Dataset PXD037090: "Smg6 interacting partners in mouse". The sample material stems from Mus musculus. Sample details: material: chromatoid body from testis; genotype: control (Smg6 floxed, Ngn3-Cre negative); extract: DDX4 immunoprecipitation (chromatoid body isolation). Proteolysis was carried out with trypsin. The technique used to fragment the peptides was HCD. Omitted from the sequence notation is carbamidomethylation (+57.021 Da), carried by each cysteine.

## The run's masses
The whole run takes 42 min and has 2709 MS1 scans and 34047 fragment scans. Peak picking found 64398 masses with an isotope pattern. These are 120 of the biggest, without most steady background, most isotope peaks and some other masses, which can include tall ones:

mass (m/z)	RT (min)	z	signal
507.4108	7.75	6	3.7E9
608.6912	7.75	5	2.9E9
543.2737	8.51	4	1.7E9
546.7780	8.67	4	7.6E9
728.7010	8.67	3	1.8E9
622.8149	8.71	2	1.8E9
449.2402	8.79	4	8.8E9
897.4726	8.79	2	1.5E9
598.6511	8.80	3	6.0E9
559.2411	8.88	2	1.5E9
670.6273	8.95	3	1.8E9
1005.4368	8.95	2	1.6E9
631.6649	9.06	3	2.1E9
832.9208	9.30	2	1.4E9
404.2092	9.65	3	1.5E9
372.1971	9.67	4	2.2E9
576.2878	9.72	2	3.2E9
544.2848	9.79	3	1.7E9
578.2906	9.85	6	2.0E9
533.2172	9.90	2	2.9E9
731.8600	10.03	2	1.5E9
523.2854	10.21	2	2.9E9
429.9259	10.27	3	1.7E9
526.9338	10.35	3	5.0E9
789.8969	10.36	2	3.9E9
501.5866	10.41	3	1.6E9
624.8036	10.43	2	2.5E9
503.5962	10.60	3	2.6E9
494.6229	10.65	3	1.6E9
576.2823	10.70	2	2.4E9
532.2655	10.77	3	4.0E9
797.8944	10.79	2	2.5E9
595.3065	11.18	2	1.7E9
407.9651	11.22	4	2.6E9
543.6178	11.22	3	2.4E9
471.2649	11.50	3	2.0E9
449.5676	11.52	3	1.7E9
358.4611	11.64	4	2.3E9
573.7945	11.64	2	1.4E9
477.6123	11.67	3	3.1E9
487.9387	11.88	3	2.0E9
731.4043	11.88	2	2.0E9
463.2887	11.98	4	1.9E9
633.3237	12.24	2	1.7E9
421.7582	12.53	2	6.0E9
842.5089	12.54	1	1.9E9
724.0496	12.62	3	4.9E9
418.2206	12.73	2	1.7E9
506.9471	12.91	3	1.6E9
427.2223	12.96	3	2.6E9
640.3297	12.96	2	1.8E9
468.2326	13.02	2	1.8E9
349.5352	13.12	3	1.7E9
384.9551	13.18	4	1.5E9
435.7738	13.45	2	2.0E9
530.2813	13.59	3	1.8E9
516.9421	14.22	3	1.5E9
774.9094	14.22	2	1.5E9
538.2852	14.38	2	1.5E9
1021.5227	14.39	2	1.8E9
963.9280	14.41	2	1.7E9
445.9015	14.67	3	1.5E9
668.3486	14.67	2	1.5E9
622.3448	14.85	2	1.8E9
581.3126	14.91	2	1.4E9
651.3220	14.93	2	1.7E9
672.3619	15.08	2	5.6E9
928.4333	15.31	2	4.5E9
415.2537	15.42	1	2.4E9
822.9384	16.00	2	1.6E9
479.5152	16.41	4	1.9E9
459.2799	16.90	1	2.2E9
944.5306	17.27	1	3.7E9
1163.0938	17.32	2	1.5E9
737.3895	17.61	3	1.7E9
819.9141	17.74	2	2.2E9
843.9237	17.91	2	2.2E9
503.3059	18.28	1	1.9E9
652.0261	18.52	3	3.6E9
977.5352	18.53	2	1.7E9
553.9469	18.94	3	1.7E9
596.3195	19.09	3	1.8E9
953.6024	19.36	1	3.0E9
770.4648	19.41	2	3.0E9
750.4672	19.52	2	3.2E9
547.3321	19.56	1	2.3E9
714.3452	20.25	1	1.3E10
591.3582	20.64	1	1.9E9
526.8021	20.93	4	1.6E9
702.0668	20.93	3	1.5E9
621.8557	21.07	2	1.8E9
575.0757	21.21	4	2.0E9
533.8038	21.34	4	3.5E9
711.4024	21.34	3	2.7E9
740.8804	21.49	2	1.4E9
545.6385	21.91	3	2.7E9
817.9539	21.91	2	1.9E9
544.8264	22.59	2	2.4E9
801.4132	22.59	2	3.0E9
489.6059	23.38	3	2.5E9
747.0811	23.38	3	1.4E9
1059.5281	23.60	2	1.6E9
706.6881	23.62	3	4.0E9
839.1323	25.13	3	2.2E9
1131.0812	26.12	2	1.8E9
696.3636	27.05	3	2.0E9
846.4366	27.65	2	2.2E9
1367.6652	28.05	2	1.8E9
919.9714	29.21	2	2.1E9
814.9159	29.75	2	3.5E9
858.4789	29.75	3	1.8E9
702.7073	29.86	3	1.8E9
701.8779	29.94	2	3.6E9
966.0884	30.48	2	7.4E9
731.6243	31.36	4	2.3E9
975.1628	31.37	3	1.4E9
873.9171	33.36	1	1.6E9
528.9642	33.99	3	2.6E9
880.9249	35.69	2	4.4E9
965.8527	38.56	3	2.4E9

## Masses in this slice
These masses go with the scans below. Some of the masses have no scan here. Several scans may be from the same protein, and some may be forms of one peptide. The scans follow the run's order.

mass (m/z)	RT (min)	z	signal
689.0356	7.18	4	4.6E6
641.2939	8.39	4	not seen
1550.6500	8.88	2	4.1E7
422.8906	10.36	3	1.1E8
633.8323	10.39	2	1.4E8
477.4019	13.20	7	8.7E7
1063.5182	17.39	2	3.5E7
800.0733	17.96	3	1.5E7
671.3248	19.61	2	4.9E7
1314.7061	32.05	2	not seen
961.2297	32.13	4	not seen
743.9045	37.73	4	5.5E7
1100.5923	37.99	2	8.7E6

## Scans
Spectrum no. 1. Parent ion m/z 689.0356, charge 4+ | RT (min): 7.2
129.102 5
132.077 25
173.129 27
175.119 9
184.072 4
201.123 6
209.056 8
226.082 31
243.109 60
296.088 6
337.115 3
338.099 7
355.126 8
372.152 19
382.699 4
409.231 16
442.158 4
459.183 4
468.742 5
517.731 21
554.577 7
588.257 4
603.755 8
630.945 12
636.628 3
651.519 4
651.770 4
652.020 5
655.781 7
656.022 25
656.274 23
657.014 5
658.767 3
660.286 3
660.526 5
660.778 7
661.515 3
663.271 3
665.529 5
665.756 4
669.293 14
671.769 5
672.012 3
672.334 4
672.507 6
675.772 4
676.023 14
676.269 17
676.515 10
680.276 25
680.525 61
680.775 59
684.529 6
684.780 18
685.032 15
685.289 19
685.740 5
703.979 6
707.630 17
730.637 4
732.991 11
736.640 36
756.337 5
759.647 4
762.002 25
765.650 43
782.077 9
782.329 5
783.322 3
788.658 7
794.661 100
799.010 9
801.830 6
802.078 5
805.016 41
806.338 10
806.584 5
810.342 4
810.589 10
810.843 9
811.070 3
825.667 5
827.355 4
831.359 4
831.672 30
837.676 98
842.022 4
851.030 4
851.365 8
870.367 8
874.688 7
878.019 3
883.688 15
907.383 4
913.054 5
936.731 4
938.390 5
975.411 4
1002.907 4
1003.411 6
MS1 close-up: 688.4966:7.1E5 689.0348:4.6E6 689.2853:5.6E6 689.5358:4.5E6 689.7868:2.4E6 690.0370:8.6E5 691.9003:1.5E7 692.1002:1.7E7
Best hit: NQESSSDDQTPSRDGDSQSRS[Phospho]PHR
How sure: 0.75
Close rivals: NQESSSDDQTPSRDGDSQS[Phospho]RSPHR (0.10); NQESSSDDQTPSRDGDS[Phospho]QSRSPHR (0.10)
The peaks do not settle the modification site.
Explained peaks for the leading candidate: y(21)^3 (794.661), y(22)^3 (837.676), b(2) (243.109), y(20)^3 (765.650), y(19)^3 (736.640), b(2)-NH3 (226.082), y(8)^2 (517.731), b(3) (372.152), precursor-NH3^4 M+2 (685.289), precursor-NH3^4 (684.780), y(18)^3 (707.630), y(3) (409.231), precursor-NH3^4 M+1 (685.032), y(17)^3 (669.293), y(16)^3 (630.945), y(1) (175.119), y(10)^2 (603.755), b(3)-NH3 (355.126), y(23)^4 M+1 (660.778), y(14)^3 (554.577), precursor-H2O^4 (684.529), y(23)^4 (660.526), y(8)-H3PO4^2 (468.742), b(4) (459.183), y(14)^2 (831.359), y(15)^3 (588.257), b(4)-NH3 (442.158)

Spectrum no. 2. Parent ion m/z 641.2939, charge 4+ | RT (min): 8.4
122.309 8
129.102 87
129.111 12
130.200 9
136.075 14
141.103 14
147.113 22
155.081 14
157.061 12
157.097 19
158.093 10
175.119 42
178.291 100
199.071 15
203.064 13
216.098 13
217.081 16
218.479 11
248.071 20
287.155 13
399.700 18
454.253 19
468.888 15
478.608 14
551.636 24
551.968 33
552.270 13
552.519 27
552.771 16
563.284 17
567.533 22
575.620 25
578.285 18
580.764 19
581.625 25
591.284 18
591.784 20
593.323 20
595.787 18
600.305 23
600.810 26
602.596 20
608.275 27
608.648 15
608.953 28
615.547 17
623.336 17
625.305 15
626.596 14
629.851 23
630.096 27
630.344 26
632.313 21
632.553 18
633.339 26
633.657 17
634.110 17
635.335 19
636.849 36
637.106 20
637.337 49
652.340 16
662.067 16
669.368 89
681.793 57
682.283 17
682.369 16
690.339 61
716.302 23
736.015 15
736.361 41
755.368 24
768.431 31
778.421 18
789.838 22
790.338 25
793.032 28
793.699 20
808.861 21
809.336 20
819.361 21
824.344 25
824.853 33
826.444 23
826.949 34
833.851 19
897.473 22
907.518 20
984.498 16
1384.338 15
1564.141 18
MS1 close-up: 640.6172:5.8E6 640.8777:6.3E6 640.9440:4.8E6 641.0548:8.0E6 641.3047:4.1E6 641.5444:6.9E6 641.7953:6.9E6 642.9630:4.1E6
Best hit: RGSEKEEGEASSDSESEVGQSHIK
How sure: 0.90
Explained peaks: y(6) (669.368), y(1)-H2O (129.102), b(13)^2 (681.793), b(16)-H2O^2 M+1 (824.853), y(7) (768.431), b(16)-H2O^2 (824.344), b(15)^2 M+1 (790.338), b(14)-H2O^2 (716.302), y(8) (897.473), y(1) (147.113), b(15)^2 (789.838), y(11)-H2O^2 (591.784), b(11)^2 (580.764), y(9) (984.498), y(6)-NH3 (652.340), a(1) (129.111)

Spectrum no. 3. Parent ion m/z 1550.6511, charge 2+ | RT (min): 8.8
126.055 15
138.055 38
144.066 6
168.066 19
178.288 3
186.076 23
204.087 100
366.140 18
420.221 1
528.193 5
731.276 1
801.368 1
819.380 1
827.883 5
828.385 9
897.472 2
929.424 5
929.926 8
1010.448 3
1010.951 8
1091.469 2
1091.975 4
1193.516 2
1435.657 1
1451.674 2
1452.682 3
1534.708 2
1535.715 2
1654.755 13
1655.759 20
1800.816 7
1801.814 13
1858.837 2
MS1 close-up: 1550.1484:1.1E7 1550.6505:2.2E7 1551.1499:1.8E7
Best hit: not identified

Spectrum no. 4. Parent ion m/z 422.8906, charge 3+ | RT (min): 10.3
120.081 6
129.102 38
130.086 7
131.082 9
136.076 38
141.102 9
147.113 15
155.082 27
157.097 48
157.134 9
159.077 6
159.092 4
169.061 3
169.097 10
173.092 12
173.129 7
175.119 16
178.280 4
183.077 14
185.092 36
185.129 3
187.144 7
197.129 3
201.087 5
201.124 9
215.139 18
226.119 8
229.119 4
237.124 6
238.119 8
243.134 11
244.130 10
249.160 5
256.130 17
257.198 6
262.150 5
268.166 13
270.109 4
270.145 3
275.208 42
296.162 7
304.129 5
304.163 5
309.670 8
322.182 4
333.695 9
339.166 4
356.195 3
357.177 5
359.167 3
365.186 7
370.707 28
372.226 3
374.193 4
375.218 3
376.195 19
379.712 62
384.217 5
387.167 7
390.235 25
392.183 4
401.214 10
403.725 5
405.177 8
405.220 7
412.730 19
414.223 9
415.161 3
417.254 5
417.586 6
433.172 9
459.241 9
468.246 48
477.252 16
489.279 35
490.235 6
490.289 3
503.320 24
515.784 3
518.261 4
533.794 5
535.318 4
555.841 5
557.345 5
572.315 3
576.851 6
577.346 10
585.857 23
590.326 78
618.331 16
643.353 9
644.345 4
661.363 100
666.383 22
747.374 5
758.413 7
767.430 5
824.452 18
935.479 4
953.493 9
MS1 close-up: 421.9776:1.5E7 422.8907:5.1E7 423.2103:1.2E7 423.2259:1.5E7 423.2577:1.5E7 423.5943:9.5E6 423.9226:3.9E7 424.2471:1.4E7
Best hit: EAIEGTYIDKK
How sure: 0.99
Explained peaks: y(8)-H2O^2 (468.246), y(2) (275.208), y(1)-H2O (129.102), immonium Y (136.076), y(3) (390.235), y(4) (503.320), y(5) (666.383), y(7)^2 (412.730), y(7) (824.452), y(8)^2 (477.252), y(1) (147.113), b(2)-H2O (183.077), a(2) (173.092), y(5)^2 (333.695), y(8) (953.493), b(3)-H2O (296.162), y(1)-NH3 (130.086), y(2)-H2O (257.198), y(7)-H2O^2 (403.725), y(6)^2 (384.217), y(6) (767.430), y(9)^2 (533.794), b(2) (201.087), y(8)-H2O (935.479), YID internal (392.183), y(3)-H2O (372.226), y(9)^3 (356.195), y(6)-H2O^2 (375.218)

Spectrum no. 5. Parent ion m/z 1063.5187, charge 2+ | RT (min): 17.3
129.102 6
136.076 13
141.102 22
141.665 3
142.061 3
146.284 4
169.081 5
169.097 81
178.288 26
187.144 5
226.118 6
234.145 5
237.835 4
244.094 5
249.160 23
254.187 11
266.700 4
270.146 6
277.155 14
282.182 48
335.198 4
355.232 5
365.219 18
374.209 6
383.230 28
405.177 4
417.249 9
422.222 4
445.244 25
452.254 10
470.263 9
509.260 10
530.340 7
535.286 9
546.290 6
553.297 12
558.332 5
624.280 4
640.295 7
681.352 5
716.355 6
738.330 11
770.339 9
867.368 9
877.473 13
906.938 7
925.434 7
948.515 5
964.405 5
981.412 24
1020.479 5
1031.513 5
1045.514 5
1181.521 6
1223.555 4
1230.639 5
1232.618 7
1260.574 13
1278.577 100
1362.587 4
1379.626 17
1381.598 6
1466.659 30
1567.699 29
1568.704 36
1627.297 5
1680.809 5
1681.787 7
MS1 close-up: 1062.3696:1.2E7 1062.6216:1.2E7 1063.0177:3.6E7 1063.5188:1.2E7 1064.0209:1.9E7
Best hit: unassigned
A peptide near this m/z would explain some peaks: YLPAITSTPTVNENDSSTSK, 2+, precursor 1063.02. Ions: y(2) (234.145), b(2) (277.155), b(3) (374.209), y(4) (422.222), b(4) (445.244), y(5) (509.260), b(5) (558.332), y(6) (624.280), y(7) (738.330), y(8) (867.368), y(9) (981.412), y(11) (1181.521), y(12) (1278.577), y(13) (1379.626), y(14) (1466.659), y(15) (1567.699)

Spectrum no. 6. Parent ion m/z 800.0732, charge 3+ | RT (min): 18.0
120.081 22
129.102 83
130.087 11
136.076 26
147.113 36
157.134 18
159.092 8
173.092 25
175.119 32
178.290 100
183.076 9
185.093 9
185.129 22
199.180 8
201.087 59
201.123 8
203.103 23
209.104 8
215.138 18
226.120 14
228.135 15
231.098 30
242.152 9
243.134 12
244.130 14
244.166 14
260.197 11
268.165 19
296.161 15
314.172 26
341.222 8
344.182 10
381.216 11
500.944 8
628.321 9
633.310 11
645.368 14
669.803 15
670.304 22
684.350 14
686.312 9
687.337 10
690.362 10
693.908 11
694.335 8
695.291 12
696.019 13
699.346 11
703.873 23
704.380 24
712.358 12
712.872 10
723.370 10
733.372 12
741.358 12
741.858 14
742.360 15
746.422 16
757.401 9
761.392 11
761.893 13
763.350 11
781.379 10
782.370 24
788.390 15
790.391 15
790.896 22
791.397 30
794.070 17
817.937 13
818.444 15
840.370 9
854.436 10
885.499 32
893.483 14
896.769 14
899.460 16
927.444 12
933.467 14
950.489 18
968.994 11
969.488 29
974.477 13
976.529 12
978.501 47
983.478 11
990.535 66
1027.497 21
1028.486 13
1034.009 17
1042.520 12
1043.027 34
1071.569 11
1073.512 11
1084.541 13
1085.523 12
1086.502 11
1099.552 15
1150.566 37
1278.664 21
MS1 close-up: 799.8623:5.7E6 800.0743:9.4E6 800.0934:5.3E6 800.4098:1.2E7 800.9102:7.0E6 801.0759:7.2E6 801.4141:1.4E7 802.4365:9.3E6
Against scan 4, the neutral mass is about 1131.55 Da heavier. Shared peaks include that scan's b(2). Shifted by that mass, divided by the ion's charge: that scan's y(1) to 1278.664 (y(11) here), y(5)^2 to 899.460 (y(15)^2 here), y(7)^2 to 978.501 (y(17)^2 here), y(8)^2 to 1043.027 (y(18)^2 here), y(9)^2 to 1099.552 (y(19)^2 here).
Best hit: EAIEGTYIDKKCPFTGNVSIR
How sure: 0.99
Explained peaks: y(9) (990.535), b(2) (201.087), y(17)^2 (978.501), y(10) (1150.566), y(18)^2 (1043.027), y(1) (175.119), y(17)-H2O^2 (969.488), immonium Y (136.076), b(3) (314.172), a(2) (173.092), y(12)^2 M+1 (704.380), y(12)^2 (703.873), immonium F (120.081), y(11) (1278.664), y(18)-H2O^2 (1034.009), precursor-H2O^3 (794.070), y(7) (746.422), y(15)^2 (899.460), y(19)^2 (1099.552), b(3)-H2O (296.161), y(14)^2 M+1 (818.444), y(8) (893.483), y(6) (645.368), y(13)^2 M+1 (761.893), y(14)^2 (817.937), y(13)^2 (761.392), b(2)-H2O (183.076)

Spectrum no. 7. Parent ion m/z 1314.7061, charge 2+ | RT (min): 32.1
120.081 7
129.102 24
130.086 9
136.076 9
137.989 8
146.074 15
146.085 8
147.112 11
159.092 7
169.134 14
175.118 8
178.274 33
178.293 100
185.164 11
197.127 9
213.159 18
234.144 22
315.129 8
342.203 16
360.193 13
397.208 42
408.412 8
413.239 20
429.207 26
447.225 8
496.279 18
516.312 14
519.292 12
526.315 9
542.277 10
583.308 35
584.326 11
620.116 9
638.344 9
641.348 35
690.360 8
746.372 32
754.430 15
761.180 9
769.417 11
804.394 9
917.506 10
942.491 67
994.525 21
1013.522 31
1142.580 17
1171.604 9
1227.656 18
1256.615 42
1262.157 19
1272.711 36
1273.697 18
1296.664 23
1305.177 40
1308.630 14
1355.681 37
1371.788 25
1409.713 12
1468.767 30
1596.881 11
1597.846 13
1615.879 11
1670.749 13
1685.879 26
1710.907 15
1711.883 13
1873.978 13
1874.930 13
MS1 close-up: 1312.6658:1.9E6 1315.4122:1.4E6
Best hit: VLEALDLYNKLVNEAPVYSVYSK as its M+1 isotope
How sure: 0.99
Explained peaks: y(8) (942.491), y(11) (1256.615), y(3) (397.208), precursor-H2O^2 (1305.177), y(12) (1355.681), b(11) (1272.711), b(6) (641.348), y(5) (583.308), y(6) (746.372), y(9) (1013.522), y(13) (1468.767), b(15) (1685.879), b(12) (1371.788), y(1)-H2O (129.102), y(2) (234.144), b(4) (413.239), b(2) (213.159), y(4) (496.279), y(10) (1142.580), b(3) (342.203), b(7) (754.430), y(15) (1710.907), PV-CO internal (169.134), PVY internal (360.193), y(16) (1873.978), b(14)-NH3 (1597.846), LYNK internal (519.292), y(14) (1596.881), y(1) (147.112), a(2) (185.164), b(8) (917.506), PV internal (197.127), immonium Y (136.076), y(1)-NH3 (130.086), b(5) (526.315), NEA internal (315.129), PVYS internal (447.225)

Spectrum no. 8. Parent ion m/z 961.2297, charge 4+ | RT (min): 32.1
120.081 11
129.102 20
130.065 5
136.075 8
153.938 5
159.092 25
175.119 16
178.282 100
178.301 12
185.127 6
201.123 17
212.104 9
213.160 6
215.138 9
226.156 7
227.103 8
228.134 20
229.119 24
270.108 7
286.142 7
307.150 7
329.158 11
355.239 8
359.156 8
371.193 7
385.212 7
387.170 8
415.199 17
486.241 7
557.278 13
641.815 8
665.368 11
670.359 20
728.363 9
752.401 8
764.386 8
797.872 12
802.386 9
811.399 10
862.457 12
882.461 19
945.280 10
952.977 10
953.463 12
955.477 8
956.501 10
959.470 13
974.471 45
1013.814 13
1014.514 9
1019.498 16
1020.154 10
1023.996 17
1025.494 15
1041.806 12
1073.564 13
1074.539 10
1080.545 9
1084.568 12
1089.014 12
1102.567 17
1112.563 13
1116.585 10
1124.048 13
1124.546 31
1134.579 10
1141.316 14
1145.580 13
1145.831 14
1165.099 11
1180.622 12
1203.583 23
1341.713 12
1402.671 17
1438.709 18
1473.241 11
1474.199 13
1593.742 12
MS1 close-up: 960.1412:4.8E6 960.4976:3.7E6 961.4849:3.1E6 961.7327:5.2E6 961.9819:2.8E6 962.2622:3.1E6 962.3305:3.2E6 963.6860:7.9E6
Best hit: VEWAALVQAADTLNLAEVPKEPTEGYEHDETFLR
How sure: 0.90
Explained peaks: y(16)^2 (974.471), y(19)^2 M+1 (1124.546), immonium W (159.092), b(2) (229.119), b(6) (670.359), b(3) (415.199), a(2) (201.123), y(17)^2 (1023.996), y(1) (175.119), y(19)^2 (1124.048), b(5) (557.278), y(13) (1593.742), b(22)-NH3^2 (1165.099), y(5) (665.368), immonium F (120.081), y(26)^2 (1473.241), b(21)-NH3^2 (1116.585), AALV internal (355.239), EWA internal (387.170), immonium Y (136.075), b(4) (486.241)

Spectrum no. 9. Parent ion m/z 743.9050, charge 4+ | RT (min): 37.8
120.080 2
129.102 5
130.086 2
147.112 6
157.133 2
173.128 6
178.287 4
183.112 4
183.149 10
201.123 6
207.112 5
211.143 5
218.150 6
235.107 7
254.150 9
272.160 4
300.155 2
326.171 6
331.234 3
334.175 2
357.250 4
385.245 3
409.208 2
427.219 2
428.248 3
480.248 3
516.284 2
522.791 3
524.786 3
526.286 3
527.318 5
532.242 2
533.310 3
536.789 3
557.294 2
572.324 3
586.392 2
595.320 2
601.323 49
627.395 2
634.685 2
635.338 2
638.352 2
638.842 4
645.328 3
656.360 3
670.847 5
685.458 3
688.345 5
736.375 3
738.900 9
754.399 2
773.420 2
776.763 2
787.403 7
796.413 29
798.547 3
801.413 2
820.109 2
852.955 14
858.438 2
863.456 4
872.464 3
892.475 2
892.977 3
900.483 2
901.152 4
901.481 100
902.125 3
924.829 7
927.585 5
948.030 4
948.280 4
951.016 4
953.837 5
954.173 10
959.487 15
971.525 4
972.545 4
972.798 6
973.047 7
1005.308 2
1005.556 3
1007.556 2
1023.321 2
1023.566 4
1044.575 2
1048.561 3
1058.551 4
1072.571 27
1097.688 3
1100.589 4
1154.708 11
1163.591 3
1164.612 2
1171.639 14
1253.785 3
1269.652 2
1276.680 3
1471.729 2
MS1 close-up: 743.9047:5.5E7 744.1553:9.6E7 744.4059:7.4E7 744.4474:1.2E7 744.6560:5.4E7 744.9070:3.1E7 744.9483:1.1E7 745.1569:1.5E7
Best hit: LSAIMEKGELVPLDTVLDMLRDAMLAK
How sure: 0.99
Explained peaks: y(16)^2 (901.481), y(16)^3 (601.323), y(14)^2 (796.413), b(10) (1072.571), b(9) (959.487), y(15)^2 (852.955), b(11) (1171.639), y(26)^3 M+1 (954.173), PL-CO internal (183.149), y(13)^2 (738.900), b(3)-H2O (254.150), y(25)^3 (924.829), PLD internal (326.171), b(2) (201.123), a(2) (173.128), y(2) (218.150), y(1) (147.112), y(1)-H2O (129.102), y(26)^3 (953.837), PL internal (211.143), b(3) (272.160), y(23)^3 (863.456), y(17)^2 (951.016), b(2)-H2O (183.112), y(11)^2 (638.842), a(4) (357.250), y(24)^3 (901.152), y(20)^2 (1100.589), y(5) (533.310), b(4) (385.245), b(10)^2 (536.789), y(11) (1276.680), y(3) (331.234), b(6) (645.328), y(10) (1163.591), b(9)^2 (480.248), y(16)-H2O^2 M+1 (892.977), y(9) (1048.561), y(9)^2 (524.786), KGEL internal (428.248), PLDTV internal (526.286), y(16)-H2O^2 (892.475), b(7) (773.420), PLDT internal (427.219), b(5) (516.284), y(1)-NH3 (130.086), y(21)^3 (776.763), y(18)^2 (1007.556), a(10) (1044.575), GEL internal (300.155)

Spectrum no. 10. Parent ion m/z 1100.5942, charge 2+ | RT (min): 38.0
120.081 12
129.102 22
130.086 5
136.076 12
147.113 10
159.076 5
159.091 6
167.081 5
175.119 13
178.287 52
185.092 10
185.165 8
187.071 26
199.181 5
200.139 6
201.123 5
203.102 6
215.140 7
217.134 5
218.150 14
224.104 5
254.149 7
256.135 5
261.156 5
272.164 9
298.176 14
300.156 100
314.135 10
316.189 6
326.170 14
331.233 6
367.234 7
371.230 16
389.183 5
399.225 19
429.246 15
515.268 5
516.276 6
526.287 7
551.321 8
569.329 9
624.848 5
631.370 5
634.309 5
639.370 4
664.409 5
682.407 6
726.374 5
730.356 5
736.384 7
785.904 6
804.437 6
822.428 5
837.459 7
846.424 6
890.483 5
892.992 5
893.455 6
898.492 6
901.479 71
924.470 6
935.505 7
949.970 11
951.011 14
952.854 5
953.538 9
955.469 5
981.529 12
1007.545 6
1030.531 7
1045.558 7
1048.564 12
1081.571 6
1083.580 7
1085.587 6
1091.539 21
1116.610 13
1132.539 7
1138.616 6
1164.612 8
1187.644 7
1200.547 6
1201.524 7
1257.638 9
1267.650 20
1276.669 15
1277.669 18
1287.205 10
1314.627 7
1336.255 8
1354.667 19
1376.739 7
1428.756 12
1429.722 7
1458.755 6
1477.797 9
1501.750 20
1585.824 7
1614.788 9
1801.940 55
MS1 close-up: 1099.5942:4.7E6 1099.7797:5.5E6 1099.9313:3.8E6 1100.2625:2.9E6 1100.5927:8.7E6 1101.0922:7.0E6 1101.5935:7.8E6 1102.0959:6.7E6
Against scan 9, the neutral mass is about 772.42 Da lighter. Shared peaks include scan 9's y(1), y(2), y(3), y(9), y(11), y(16)^2, y(17)^2 and y(18)^2. Moved by the same mass: that scan's b(9) to 187.071 (b(2) here), b(10) to 300.156 (b(3) here), b(11) to 399.225 (b(4) here).
Best hit: GELVPLDTVLDMLRDAMLAK
How sure: 0.90
Explained peaks: b(3) (300.156), y(16)^2 (901.479), y(16) (1801.940), b(2) (187.071), y(1)-H2O (129.102), b(4) (399.225), y(11) M+1 (1277.669), a(4) (371.230), y(11) (1276.669), PLD internal (326.170), y(2) (218.150), y(17)^2 (951.011), y(9) (1048.564), y(1) (147.113), a(3) (272.164), PLDTV internal (526.287), y(18)^2 (1007.545), y(2)-H2O (200.139), y(7) (804.437), y(5)-NH3 (516.276), y(3) (331.233), y(2)-NH3 (201.123), y(1)-NH3 (130.086), a(2) (159.076), PLDTVL internal (639.370)

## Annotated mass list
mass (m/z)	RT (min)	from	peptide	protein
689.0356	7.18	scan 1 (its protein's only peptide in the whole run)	NQESSSDDQTPSRDGDSQSRS[Phospho]PHR (site uncertain)	Nktr (rests on one peptide)
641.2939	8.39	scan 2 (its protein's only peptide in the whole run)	RGSEKEEGEASSDSESEVGQSHIK	Nktr (rests on one peptide)
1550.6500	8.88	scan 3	unlabelled	-
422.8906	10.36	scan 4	EAIEGTYIDKK	Rps11
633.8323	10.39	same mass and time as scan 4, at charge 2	EAIEGTYIDKK	Rps11
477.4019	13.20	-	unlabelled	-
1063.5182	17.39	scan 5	unlabelled	-
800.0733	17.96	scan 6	EAIEGTYIDKKCPFTGNVSIR	Rps11
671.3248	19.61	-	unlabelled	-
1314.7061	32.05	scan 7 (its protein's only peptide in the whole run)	VLEALDLYNKLVNEAPVYSVYSK as its M+1 isotope	Stam2 (rests on one peptide)
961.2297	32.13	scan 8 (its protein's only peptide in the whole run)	VEWAALVQAADTLNLAEVPKEPTEGYEHDETFLR	Trmt112 (rests on one peptide)
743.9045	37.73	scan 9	LSAIMEKGELVPLDTVLDMLRDAMLAK	Ak1
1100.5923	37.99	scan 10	GELVPLDTVLDMLRDAMLAK	Ak1

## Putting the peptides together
- Scans 1 and 2: 2 peptides of NK-tumor recognition protein (Nktr, P30415). These scans cover residues 898-921 and 1284-1307 of its 1453 residues.
- Scans 4 and 6: 2 peptides of Small ribosomal subunit protein uS17 (Rps11, P62281). These scans cover residues 49-69 of its 158 residues.
- Scans 9 and 10: 2 peptides of Adenylate kinase isoenzyme 1 (Ak1, Q9R0Y5). These scans cover residues 57-83 of its 194 residues.